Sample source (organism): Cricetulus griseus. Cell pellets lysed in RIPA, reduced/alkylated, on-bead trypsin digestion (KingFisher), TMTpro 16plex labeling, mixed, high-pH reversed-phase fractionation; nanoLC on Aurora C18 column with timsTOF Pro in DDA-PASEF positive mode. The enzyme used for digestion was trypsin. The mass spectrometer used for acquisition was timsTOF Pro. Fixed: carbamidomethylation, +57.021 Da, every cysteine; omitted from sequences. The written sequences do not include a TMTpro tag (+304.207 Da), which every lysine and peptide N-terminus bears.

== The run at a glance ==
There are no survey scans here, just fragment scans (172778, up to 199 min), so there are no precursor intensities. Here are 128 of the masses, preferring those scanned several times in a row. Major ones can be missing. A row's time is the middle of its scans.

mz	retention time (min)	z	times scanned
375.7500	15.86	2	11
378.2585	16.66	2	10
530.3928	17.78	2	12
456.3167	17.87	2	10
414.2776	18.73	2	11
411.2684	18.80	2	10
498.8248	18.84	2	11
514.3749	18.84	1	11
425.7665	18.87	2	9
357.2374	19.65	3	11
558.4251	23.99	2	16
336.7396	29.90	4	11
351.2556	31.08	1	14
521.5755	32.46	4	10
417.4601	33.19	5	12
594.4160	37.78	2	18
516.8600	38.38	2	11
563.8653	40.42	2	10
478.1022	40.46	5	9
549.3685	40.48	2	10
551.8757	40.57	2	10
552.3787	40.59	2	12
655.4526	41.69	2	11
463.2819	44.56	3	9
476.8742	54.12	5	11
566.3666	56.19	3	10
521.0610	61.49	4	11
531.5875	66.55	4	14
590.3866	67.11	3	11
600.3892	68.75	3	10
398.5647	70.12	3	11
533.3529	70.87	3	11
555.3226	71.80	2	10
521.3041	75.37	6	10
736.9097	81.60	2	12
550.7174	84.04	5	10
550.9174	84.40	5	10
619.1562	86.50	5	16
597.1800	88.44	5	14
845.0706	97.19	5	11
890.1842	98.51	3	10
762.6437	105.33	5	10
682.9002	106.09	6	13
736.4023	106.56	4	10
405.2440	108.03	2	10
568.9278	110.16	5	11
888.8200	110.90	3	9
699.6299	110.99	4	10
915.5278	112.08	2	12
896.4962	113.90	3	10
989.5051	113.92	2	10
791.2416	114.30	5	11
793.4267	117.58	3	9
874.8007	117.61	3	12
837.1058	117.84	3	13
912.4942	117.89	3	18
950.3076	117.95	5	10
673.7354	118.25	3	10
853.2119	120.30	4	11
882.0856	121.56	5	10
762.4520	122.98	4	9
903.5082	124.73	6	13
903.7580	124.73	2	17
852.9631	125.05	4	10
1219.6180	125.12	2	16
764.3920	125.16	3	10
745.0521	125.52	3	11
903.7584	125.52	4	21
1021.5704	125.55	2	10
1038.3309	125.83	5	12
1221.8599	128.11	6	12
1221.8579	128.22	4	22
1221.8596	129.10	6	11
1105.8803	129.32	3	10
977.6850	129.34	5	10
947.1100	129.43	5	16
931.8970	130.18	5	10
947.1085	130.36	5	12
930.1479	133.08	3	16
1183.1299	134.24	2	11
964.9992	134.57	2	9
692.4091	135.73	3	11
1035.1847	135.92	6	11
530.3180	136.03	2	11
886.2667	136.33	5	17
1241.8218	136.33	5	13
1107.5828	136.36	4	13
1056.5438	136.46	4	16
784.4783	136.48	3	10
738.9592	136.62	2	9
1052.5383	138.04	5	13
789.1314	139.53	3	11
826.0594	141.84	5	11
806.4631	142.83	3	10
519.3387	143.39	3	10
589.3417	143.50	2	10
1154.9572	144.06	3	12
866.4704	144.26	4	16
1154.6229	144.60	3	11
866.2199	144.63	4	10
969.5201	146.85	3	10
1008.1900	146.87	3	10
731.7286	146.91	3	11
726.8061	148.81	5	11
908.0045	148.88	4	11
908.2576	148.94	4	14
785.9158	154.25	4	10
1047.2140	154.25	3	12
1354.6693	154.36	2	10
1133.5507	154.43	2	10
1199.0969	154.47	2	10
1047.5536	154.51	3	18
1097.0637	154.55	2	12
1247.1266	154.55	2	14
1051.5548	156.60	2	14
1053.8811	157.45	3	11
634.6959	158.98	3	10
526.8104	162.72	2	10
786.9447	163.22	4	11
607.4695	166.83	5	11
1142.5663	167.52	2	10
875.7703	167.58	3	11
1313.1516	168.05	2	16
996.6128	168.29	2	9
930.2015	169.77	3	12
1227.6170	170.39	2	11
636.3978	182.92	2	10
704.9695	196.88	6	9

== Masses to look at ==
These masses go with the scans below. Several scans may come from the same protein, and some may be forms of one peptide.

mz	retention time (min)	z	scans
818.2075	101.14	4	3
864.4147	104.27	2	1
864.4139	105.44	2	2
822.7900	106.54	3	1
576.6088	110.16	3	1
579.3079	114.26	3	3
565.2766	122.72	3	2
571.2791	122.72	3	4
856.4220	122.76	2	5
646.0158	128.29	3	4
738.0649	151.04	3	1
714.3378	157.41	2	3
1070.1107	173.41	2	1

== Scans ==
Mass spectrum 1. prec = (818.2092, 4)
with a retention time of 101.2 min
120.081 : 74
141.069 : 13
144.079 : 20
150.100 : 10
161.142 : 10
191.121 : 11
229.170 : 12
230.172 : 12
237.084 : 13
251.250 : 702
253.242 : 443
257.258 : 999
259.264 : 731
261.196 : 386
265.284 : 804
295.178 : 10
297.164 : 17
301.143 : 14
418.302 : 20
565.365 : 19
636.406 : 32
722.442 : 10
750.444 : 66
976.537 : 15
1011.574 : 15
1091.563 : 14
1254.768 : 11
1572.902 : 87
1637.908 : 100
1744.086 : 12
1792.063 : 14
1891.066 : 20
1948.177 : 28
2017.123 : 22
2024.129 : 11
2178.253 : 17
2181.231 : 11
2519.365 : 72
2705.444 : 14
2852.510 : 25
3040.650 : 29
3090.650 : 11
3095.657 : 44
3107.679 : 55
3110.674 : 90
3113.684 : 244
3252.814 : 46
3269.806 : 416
Matched peaks:
mz,ion
120.08,immonium F
418.30,b1
565.37,b2
636.41,b3
750.44,b4
976.54,b6
1091.56,b7
1254.77,y6
1744.09,y8
1948.18,y10
2705.44,y17
2852.51,y18
3269.81,precursor
Sequences that fit:
1. IFANPEDCAGFGKGENAKK 90%
From: Microsomal glutathione S-transferase 1 (H671_8g19410, A0A061HWY0)

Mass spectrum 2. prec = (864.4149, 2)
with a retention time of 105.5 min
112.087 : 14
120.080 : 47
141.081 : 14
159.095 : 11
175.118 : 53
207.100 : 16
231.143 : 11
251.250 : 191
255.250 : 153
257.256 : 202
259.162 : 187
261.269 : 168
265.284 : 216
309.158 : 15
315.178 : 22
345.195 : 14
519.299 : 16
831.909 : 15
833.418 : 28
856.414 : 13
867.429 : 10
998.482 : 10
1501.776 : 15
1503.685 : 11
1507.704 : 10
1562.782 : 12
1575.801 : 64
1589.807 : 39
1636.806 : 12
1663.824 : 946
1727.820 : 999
Matched peaks:
mz,ion
112.09,immonium R-NH3
120.08,immonium F
175.12,y1
867.43,y8
998.48,y9
1727.82,precursor
Sequences that fit:
1. M[Oxidation]MFMSSATAFQR 60%
2. MM[Oxidation]FMSSATAFQR 25%
3. other 15%
These differ only in where the modification sits.
From: Microsomal glutathione S-transferase 1 (H671_8g19410, A0A061HWY0)

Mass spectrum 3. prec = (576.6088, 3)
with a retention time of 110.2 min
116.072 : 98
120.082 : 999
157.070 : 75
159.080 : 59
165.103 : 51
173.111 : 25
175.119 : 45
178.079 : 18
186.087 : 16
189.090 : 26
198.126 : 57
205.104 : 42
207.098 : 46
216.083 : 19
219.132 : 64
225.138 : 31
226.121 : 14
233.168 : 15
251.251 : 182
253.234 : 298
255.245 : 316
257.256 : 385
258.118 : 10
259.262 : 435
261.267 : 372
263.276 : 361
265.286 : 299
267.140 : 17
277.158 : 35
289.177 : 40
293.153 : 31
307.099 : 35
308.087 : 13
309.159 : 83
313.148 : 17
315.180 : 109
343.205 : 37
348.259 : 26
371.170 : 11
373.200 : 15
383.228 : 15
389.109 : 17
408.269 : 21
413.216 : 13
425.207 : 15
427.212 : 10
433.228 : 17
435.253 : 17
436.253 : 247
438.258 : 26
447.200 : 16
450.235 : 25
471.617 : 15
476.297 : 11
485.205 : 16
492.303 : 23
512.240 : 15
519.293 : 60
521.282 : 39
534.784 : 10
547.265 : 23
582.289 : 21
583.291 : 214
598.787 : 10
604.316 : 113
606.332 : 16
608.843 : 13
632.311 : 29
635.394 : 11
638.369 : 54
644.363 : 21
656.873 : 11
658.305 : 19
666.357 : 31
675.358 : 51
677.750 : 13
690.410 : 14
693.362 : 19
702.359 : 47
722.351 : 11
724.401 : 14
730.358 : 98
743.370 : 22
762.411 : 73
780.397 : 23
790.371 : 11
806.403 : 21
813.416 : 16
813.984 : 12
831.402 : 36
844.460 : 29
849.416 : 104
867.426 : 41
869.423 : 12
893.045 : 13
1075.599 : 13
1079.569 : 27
Matched peaks:
mz,ion
120.08,immonium F
175.12,y1
425.21,y8-H2O++
436.25,b1
519.29,b2-CH4SO
521.28,y4
583.29,b2
604.32,y5-H2O
666.36,b3-CH4SO
675.36,y6-H2O
693.36,y6
702.36,a3
730.36,b3
780.40,y7
849.42,y8-H2O
867.43,y8
Sequences that fit:
1. MM[Oxidation]FMSSATAFQR 95%
From: Microsomal glutathione S-transferase 1 (H671_8g19410, A0A061HWY0)

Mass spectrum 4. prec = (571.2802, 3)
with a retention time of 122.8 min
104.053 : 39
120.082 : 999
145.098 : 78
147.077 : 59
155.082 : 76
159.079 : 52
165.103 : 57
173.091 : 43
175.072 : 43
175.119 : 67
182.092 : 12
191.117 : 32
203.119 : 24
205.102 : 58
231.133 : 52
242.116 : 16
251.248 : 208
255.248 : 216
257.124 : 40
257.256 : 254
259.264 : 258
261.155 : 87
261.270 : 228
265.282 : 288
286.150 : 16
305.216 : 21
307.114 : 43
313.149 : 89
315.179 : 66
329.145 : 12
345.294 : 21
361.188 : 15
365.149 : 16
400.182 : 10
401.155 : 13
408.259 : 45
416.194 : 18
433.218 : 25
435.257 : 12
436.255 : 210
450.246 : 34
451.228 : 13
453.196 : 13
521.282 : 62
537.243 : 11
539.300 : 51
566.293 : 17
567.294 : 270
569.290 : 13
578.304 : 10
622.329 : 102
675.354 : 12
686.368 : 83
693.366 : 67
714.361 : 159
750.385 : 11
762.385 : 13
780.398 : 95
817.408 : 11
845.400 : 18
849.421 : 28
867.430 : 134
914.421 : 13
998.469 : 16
Compared with scan 3, this peptide measures about 15.99 Da lighter. The peaks in common include scan 3's b1, y1, y4, y6, y7 and y8. Moved by the same mass: that scan's b2 to 567.29, b3 to 714.36.
Matched peaks:
mz,ion
104.05,immonium M
120.08,immonium F
145.10,AT-CO internal
147.08,SS-CO internal
155.08,AT-H2O internal
173.09,AT internal
175.07,SS internal
175.12,y1
286.15,y2-NH3
305.22,tag ion
408.26,a1
433.22,y3-NH3
436.26,b1
450.25,y3
521.28,y4
539.30,a2
567.29,b2
622.33,y5
675.35,y6-H2O
686.37,a3
693.37,y6
714.36,b3
762.39,y7-H2O
780.40,y7
817.41,a4
845.40,b4
849.42,y8-H2O
867.43,y8
914.42,b5-H2O
998.47,y9
Sequences that fit:
1. MMFMSSATAFQR 99%
From: Microsomal glutathione S-transferase 1 (H671_8g19410, A0A061HWY0)

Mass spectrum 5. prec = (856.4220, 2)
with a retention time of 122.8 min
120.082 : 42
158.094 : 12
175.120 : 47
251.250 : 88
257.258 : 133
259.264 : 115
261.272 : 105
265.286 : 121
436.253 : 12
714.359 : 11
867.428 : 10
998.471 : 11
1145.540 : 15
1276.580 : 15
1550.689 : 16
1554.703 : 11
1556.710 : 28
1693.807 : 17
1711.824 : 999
The same neutral mass as scan 4, at another charge and at about the same time. Shared peaks include that scan's b1, b3, y1, y8 and y9.
Matched peaks:
mz,ion
120.08,immonium F
158.09,y1-NH3
175.12,y1
436.25,b1
714.36,b3
867.43,y8
998.47,y9
1145.54,y10
1276.58,y11
1711.82,precursor
Sequences that fit:
1. MMFMSSATAFQR 90%
From: Microsomal glutathione S-transferase 1 (H671_8g19410, A0A061HWY0)

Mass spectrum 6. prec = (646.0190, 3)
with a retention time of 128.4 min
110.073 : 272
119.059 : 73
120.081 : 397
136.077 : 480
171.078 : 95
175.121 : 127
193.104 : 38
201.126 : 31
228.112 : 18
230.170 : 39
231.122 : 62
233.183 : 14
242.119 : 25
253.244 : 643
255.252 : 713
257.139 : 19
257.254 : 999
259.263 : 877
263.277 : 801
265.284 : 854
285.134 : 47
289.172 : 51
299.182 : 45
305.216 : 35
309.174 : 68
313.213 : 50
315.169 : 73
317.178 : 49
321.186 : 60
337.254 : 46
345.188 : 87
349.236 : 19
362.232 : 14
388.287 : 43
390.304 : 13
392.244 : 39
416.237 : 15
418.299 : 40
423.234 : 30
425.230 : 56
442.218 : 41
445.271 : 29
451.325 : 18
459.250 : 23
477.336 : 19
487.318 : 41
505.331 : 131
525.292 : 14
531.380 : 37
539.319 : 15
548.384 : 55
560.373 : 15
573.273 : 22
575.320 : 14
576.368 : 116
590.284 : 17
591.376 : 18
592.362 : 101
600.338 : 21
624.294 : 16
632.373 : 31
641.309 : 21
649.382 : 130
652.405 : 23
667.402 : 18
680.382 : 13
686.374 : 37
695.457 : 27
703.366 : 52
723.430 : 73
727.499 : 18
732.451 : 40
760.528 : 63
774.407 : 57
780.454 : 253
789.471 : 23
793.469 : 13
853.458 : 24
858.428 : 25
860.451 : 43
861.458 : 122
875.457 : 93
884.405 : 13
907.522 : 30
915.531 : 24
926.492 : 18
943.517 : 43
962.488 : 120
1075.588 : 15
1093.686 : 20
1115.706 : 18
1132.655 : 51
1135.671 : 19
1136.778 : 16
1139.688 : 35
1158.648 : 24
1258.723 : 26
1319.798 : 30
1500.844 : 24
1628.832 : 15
Matched peaks:
mz,ion
110.07,immonium H
120.08,immonium F
175.12,y1
305.22,tag ion
392.24,b1
442.22,y3-NH3
459.25,y3
477.34,a2
487.32,b2-H2O
505.33,b2
590.28,y4
592.36,b3
649.38,b4
703.37,y5
774.41,y6
858.43,y7-NH3
861.46,b6
875.46,y7
962.49,y8
1075.59,y9
Sequences that fit:
1. SLSGPDLSTALMHFR 90%
From: Microsomal glutathione S-transferase 1 (H671_8g19410, A0A061HWY0)

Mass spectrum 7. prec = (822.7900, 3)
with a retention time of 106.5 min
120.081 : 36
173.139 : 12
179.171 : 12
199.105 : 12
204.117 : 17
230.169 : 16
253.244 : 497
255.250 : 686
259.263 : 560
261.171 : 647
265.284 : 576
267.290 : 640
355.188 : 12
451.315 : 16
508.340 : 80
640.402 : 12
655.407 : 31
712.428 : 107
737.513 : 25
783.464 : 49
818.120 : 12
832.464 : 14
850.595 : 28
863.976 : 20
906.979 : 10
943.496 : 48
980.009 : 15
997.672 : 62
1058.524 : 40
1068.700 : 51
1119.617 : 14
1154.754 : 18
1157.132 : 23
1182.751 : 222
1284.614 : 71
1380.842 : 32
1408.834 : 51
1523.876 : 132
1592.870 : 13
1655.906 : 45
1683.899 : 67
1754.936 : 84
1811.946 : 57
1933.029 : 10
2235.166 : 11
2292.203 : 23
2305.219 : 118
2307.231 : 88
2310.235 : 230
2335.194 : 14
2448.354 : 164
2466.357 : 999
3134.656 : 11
Matched peaks:
mz,ion
120.08,immonium F
451.32,y1
508.34,y2
640.40,b6++
655.41,y3
712.43,y4
737.51,b1
783.46,y5
850.60,b2
943.50,y6
980.01,b12++
997.67,b3
1058.52,y7
1068.70,b4
1154.75,a5
1182.75,b5
1284.61,y9
1380.84,a7
1408.83,b7
1523.88,b8
1655.91,a9
1683.90,b9
1754.94,b10
1811.95,b11
2466.36,precursor
Sequences that fit:
1. KIFANPEDCAGFGK 99%
From: Microsomal glutathione S-transferase 1 (H671_8g19410, A0A061HWY0)

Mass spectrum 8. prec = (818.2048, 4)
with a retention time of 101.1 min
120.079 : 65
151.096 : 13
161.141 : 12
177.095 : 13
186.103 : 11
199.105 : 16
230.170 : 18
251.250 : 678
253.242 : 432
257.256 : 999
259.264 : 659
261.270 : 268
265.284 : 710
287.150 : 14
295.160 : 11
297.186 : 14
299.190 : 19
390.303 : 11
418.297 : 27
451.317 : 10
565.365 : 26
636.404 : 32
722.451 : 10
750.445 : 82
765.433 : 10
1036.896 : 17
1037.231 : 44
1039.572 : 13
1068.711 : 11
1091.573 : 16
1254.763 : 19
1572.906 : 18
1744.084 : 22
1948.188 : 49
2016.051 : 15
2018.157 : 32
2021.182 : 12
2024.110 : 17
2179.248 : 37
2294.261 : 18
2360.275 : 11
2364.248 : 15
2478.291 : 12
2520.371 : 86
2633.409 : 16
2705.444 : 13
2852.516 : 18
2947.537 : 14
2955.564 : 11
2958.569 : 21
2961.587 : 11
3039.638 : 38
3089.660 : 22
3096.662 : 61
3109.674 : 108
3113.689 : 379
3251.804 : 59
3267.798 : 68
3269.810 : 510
The same precursor as scan 1 and at about the same time. Shared peaks include scan 1's b3, b4, b7, y6, y8, y10, y17 and y18.
Matched peaks:
mz,ion
120.08,immonium F
390.30,a1
418.30,b1
451.32,y1
565.37,b2
636.40,b3
722.45,a4
750.45,b4
765.43,y13+++
1068.71,y4
1091.57,b7
1254.76,y6
1744.08,y8
1948.19,y10
2016.05,b13
2179.25,y12
2294.26,y13
2520.37,y15
2705.44,y17
2852.52,y18
3269.81,precursor
Sequences that fit:
1. IFANPEDCAGFGKGENAKK 90%
From: Microsomal glutathione S-transferase 1 (H671_8g19410, A0A061HWY0)

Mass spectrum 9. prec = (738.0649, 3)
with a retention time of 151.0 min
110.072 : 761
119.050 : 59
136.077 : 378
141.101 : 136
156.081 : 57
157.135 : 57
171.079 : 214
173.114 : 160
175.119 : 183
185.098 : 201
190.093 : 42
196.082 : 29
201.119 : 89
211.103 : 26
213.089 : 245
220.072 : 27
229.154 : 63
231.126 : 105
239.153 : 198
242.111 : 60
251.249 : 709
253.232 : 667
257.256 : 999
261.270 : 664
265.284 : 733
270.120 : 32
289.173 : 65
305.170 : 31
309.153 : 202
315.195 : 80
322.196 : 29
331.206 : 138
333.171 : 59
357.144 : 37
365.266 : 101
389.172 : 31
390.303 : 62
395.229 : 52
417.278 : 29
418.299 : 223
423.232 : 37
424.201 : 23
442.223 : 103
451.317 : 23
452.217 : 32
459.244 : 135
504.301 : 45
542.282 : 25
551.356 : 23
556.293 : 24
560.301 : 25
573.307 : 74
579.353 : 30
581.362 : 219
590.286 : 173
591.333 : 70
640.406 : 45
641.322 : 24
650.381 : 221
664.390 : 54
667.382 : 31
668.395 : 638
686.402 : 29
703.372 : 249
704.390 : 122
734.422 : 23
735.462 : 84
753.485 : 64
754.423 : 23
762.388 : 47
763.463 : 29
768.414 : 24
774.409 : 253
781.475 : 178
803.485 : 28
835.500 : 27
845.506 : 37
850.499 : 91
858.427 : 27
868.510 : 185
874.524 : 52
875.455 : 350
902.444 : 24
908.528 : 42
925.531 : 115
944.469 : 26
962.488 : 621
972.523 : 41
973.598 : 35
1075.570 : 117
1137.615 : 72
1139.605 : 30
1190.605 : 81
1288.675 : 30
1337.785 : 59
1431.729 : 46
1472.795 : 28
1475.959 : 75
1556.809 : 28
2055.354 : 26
Against scan 6, this peptide measures about 276.14 Da heavier. Shared peaks include scan 6's y1, y3, y4, y5, y6, y7, y8 and y9. Shifted by that mass: scan 6's b1 to 668.40 (b3 here), b2 to 781.48 (b4 here), b3 to 868.51 (b5 here), b4 to 925.53 (b6 here), b6 to 1137.62 (b8 here).
Matched peaks:
mz,ion
110.07,immonium H
136.08,immonium Y
175.12,y1
213.09,PD internal
390.30,a1
418.30,b1
442.22,y3-NH3
459.24,y3
581.36,b2
590.29,y4
650.38,b3-H2O
668.40,b3
703.37,y5
753.49,a4
763.46,b4-H2O
774.41,y6
781.48,b4
850.50,b5-H2O
858.43,y7-NH3
868.51,b5
875.46,y7
925.53,b6
944.47,y8-H2O
962.49,y8
1075.57,y9
1137.62,b8
1190.61,y10
Sequences that fit:
1. LYSLSGPDLSTALMHFR 99%
From: Microsomal glutathione S-transferase 1 (H671_8g19410, A0A061HWY0)

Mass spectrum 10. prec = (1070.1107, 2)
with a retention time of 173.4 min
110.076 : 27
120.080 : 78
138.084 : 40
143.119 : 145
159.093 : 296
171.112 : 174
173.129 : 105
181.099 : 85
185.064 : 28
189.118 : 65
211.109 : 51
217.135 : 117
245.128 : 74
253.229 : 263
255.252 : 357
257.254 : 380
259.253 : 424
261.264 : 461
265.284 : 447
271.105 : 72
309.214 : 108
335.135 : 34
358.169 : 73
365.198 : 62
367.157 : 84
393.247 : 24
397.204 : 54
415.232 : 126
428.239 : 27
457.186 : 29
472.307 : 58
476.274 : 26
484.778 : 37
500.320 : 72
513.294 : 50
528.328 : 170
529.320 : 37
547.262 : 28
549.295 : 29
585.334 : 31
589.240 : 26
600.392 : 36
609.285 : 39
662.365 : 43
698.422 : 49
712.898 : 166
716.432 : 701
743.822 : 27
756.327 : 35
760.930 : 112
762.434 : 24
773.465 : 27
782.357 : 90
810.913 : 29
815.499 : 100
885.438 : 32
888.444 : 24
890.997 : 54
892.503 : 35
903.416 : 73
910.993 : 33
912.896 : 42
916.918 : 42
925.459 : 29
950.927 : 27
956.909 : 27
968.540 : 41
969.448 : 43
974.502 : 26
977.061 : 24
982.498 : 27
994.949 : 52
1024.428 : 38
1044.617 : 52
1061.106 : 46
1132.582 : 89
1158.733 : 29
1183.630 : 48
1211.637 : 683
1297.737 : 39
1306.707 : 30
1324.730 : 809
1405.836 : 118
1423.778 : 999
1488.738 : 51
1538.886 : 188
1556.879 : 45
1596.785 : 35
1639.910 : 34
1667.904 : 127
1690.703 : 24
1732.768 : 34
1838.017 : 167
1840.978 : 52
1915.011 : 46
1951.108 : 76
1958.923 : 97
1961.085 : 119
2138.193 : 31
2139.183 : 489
Matched peaks:
mz,ion
120.08,immonium F
171.11,y2-H2O
415.23,PFLG internal
472.31,y5
585.33,PFLGIG internal
716.43,y7
760.93,b11++
815.50,y8
891.00,b13++
910.99,b14-NH3++
968.54,b6
1061.11,precursor-H2O++
1183.63,a8
1211.64,b8
1306.71,b9-H2O
1324.73,b9
1423.78,b10
1639.91,a12
1667.90,b12
1838.02,b14
1951.11,b15
Sequences that fit:
1. AHLNDIENIVPFLGIGL 99%
From: Microsomal glutathione S-transferase 1 (H671_8g19410, A0A061HWY0)

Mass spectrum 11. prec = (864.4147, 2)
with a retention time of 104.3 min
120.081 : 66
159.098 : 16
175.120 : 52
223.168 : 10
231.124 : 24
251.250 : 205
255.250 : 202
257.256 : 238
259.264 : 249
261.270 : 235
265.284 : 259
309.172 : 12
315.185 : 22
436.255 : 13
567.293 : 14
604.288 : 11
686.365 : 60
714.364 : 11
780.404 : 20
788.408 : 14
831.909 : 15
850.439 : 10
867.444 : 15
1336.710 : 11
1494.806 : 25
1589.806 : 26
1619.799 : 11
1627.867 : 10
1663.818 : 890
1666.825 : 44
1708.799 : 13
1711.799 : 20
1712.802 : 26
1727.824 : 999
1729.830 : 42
The same neutral mass as scan 3, in a different charge state, but 6 min earlier. A modification may sit on another residue here, which would move the fragments between the two sites. The peaks in common include scan 3's b1, y1, y7 and y8.
Matched peaks:
mz,ion
120.08,immonium F
175.12,y1
436.26,b1
567.29,b2
686.37,a3
714.36,b3
780.40,y7
867.44,y8
1727.82,precursor
Sequences that fit:
1. MMFM[Oxidation]SSATAFQR 90%
From: Microsomal glutathione S-transferase 1 (H671_8g19410, A0A061HWY0)

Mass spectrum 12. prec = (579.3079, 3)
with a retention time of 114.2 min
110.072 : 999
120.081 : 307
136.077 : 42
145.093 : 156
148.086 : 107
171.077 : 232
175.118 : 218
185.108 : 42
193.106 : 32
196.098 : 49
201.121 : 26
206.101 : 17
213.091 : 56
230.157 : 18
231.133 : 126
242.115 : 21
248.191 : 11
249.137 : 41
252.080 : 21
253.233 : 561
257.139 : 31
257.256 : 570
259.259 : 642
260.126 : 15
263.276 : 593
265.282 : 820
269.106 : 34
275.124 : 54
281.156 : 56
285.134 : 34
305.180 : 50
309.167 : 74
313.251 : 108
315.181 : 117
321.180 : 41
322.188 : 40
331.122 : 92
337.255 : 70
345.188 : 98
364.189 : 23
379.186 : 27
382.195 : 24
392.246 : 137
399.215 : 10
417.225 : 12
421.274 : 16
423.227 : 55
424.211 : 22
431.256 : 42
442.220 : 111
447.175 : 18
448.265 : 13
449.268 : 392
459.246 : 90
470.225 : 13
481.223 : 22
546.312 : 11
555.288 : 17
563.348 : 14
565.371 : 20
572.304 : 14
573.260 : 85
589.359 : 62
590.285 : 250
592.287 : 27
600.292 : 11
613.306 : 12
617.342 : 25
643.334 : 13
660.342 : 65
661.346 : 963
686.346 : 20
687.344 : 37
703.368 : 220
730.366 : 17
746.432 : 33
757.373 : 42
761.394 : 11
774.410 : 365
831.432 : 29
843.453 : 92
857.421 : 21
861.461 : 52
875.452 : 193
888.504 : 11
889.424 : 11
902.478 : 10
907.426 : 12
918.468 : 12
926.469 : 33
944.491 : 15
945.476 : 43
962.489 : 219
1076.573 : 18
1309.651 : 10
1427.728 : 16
Compared with scan 6, the neutral mass is about 200.13 Da lighter. Shared peaks include scan 6's b1, y1, y3, y4, y5, y6, y7 and y8.
Matched peaks:
mz,ion
110.07,immonium H
120.08,immonium F
175.12,y1
201.12,LS internal
242.12,STA-H2O internal
257.14,HF-CO internal
260.13,STA internal
269.11,MH internal
285.13,HF internal
322.19,y2
392.25,b1
421.27,a2
431.26,b2-H2O
442.22,y3-NH3
449.27,b2
459.25,y3
546.31,b3
573.26,y4-NH3
590.29,y4
643.33,b4-H2O
661.35,b4
686.35,y5-NH3
703.37,y5
757.37,y6-NH3
774.41,y6
843.45,b6-H2O
861.46,b6
875.45,y7
944.49,b7-H2O
962.49,y8
Sequences that fit:
1. SGPDLSTALMHFR 99%
From: Microsomal glutathione S-transferase 1 (H671_8g19410, A0A061HWY0)

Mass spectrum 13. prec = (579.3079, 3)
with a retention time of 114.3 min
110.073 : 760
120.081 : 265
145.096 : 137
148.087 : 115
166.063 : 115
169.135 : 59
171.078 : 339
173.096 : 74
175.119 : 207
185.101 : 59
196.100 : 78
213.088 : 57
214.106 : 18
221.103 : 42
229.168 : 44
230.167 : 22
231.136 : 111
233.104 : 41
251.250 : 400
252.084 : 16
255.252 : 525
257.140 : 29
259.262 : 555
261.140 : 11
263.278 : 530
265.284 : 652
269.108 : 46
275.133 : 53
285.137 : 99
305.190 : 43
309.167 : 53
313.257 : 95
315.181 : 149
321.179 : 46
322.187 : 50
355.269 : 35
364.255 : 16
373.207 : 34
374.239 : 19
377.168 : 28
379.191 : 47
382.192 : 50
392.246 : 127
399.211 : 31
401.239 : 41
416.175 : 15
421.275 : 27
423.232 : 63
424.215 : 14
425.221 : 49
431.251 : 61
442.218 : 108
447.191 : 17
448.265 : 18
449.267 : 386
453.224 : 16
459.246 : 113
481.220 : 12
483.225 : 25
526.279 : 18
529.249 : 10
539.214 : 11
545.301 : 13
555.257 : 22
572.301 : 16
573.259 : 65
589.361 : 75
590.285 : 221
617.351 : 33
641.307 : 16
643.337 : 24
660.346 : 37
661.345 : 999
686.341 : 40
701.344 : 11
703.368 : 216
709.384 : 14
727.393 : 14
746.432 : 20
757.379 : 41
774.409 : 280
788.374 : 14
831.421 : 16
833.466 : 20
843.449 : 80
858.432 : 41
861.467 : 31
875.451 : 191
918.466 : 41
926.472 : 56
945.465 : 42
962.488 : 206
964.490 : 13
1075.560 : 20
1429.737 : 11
The same precursor as scan 12 and at about the same time. Recurring here: scan 12's y1, y2, y3, y4, y5, y6, y7 and y8.
Matched peaks:
mz,ion
110.07,immonium H
120.08,immonium F
175.12,y1
213.09,PD internal
269.11,MH internal
322.19,y2
364.26,a1
373.21,LSTA internal
379.19,y6-NH3++
382.19,LMH internal
392.25,b1
416.18,MHF internal
421.28,a2
431.25,b2-H2O
442.22,y3-NH3
449.27,b2
453.22,ALMH internal
459.25,y3
573.26,y4-NH3
590.29,y4
643.34,b4-H2O
661.35,b4
686.34,y5-NH3
703.37,y5
757.38,y6-NH3
774.41,y6
833.47,a6
843.45,b6-H2O
858.43,y7-NH3
861.47,b6
875.45,y7
945.47,y8-NH3
962.49,y8
1075.56,y9
Sequences that fit:
1. SGPDLSTALMHFR 99%
From: Microsomal glutathione S-transferase 1 (H671_8g19410, A0A061HWY0)

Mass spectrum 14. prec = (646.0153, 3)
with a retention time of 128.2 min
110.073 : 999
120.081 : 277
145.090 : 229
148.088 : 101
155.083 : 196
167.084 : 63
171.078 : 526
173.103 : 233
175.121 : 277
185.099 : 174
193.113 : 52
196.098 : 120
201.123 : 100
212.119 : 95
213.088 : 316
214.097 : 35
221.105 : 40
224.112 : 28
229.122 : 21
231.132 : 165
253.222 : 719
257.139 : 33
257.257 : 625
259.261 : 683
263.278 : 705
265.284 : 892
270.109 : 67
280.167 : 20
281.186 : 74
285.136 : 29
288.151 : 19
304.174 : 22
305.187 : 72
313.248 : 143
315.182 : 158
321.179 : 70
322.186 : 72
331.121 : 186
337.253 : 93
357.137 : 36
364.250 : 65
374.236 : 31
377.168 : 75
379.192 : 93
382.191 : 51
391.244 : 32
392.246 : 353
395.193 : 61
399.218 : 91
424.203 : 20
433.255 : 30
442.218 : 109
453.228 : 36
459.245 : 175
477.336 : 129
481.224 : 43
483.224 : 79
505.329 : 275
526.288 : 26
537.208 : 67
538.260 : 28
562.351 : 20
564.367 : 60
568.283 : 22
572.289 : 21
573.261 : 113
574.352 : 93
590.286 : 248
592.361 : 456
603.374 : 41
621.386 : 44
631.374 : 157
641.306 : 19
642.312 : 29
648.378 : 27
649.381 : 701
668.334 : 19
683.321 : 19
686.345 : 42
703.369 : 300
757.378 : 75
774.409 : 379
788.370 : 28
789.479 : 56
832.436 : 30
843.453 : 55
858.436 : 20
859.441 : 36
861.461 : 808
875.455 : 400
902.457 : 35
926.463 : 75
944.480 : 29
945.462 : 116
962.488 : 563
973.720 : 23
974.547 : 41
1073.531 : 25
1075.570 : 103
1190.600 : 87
Same precursor as scan 6 and at about the same time. Recurring here: scan 6's y1, y3, y4, y5, y6, y7, y8 and y9.
Matched peaks:
mz,ion
110.07,immonium H
120.08,immonium F
155.08,GP internal
175.12,y1
201.12,LS internal
213.09,PD internal
257.14,HF-CO internal
270.11,GPD internal
285.14,HF internal
304.17,y2-H2O
322.19,y2
357.14,SGPD internal
364.25,a1
379.19,y6-NH3++
382.19,LMH internal
392.25,b1
442.22,y3-NH3
453.23,ALMH internal
459.25,y3
477.34,a2
505.33,b2
564.37,a3
573.26,y4-NH3
574.35,b3-H2O
590.29,y4
592.36,b3
621.39,a4
631.37,b4-H2O
649.38,b4
686.35,y5-NH3
703.37,y5
757.38,y6-NH3
774.41,y6
843.45,b6-H2O
858.44,y7-NH3
861.46,b6
875.46,y7
944.48,y8-H2O
945.46,y8-NH3
962.49,y8
974.55,b7
1075.57,y9
1190.60,y10
Sequences that fit:
1. SLSGPDLSTALMHFR 99%
From: Microsomal glutathione S-transferase 1 (H671_8g19410, A0A061HWY0)

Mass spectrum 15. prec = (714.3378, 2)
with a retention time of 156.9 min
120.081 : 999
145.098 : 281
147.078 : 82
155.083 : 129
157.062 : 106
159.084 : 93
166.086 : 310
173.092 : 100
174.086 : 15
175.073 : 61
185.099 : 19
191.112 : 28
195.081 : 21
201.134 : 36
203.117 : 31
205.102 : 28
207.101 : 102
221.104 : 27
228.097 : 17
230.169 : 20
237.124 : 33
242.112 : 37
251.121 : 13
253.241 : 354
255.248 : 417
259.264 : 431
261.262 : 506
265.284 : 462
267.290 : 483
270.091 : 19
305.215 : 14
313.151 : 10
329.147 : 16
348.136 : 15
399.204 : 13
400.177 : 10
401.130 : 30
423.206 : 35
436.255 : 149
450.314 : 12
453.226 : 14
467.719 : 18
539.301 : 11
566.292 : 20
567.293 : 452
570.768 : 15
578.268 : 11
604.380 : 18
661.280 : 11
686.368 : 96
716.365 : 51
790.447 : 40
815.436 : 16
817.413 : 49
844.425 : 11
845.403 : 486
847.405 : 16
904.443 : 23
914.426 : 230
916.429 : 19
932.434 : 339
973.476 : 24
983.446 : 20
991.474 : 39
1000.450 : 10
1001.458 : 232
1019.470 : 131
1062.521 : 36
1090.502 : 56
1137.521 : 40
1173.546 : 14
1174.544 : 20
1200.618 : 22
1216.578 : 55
Compared with scan 4, this peptide measures about 284.16 Da lighter. Recurring here: that scan's b1, b2 and b4. Moved by the same mass: scan 4's y3 to 166.09 (y1 here), y4 to 237.12 (y2 here).
Matched peaks:
mz,ion
120.08,immonium F
145.10,AT-CO internal
147.08,SS-CO internal
155.08,AT-H2O internal
157.06,SS-H2O internal
166.09,y1
173.09,AT internal
175.07,SS internal
237.12,y2
305.22,tag ion
436.26,b1
539.30,a2
567.29,b2
686.37,a3
817.41,a4
845.40,b4
904.44,a5
914.43,b5-H2O
932.43,b5
991.47,a6
1001.46,b6-H2O
1019.47,b6
1090.50,b7
1173.55,b8-H2O
Sequences that fit:
1. MMFMSSATAF 99%
From: Microsomal glutathione S-transferase 1 (H671_8g19410, A0A061HWY0)

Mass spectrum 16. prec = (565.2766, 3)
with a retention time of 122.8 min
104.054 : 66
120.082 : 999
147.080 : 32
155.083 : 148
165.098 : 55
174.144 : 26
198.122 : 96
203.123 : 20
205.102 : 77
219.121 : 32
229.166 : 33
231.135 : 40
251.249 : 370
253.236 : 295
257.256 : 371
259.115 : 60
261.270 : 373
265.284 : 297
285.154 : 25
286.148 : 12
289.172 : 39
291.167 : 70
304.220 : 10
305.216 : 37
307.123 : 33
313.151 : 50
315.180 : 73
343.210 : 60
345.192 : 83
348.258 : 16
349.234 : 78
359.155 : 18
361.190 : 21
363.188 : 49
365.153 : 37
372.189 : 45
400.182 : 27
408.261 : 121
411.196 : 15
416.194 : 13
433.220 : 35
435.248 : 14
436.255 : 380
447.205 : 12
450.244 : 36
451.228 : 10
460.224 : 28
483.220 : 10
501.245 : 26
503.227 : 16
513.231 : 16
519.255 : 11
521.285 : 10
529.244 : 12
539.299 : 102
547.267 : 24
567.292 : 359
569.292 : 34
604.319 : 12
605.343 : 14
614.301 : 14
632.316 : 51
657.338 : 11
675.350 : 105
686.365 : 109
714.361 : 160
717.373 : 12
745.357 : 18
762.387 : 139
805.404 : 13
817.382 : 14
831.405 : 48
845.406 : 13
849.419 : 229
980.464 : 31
Relative to scan 4, this peptide measures about 18.01 Da lighter. Recurring here: that scan's b1, b2, b3, b4, y3 and y4. Shifted by that mass: that scan's y5 to 604.32, y6 to 675.35, y7 to 762.39, y8 to 849.42, y9 to 980.46.
Matched peaks:
mz,ion
104.05,immonium M
120.08,immonium F
155.08,AT[Dehydrated] internal
286.15,y2-NH3
305.22,tag ion
313.15,SAT[Dehydrated]A internal
408.26,a1
433.22,y3-NH3
436.26,b1
450.24,y3
521.29,y4
539.30,a2
567.29,b2
604.32,y5
657.34,y6-H2O
675.35,y6
686.37,a3
714.36,b3
745.36,y7-NH3
762.39,y7
831.41,y8-H2O
845.41,b4
849.42,y8
980.46,y9
Sequences that fit:
1. MMFMSSAT[Dehydrated]AFQR 85%
2. other 15%
From: Microsomal glutathione S-transferase 1 (H671_8g19410, A0A061HWY0)

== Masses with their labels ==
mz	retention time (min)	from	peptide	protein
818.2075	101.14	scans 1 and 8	IFANPEDCAGFGKGENAKK	Microsomal glutathione S-transferase 1 (A0A061HWY0)
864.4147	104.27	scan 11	MMFM[Oxidation]SSATAFQR	Microsomal glutathione S-transferase 1 (A0A061HWY0)
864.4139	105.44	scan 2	M[Oxidation]MFMSSATAFQR (site uncertain)	Microsomal glutathione S-transferase 1 (A0A061HWY0)
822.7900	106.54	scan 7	KIFANPEDCAGFGK	Microsomal glutathione S-transferase 1 (A0A061HWY0)
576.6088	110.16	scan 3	MM[Oxidation]FMSSATAFQR	Microsomal glutathione S-transferase 1 (A0A061HWY0)
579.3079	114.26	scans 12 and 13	SGPDLSTALMHFR	Microsomal glutathione S-transferase 1 (A0A061HWY0)
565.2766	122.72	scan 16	MMFMSSAT[Dehydrated]AFQR	Microsomal glutathione S-transferase 1 (A0A061HWY0)
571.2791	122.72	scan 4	MMFMSSATAFQR	Microsomal glutathione S-transferase 1 (A0A061HWY0)
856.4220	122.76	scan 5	MMFMSSATAFQR	Microsomal glutathione S-transferase 1 (A0A061HWY0)
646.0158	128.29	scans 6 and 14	SLSGPDLSTALMHFR	Microsomal glutathione S-transferase 1 (A0A061HWY0)
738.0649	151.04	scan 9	LYSLSGPDLSTALMHFR	Microsomal glutathione S-transferase 1 (A0A061HWY0)
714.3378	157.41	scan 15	MMFMSSATAF	Microsomal glutathione S-transferase 1 (A0A061HWY0)
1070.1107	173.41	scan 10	AHLNDIENIVPFLGIGL	Microsomal glutathione S-transferase 1 (A0A061HWY0)

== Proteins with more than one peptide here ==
- Scans 1, 2, 3, 4, 5, 6, 7, 8, 9, 10, 11, 12, 13, 14, 15 and 16: 8 peptides of Microsomal glutathione S-transferase 1 (H671_8g19410, A0A061HWY0). These scans cover residues 118-129, 133-152 and 166-199 of its 246 residues.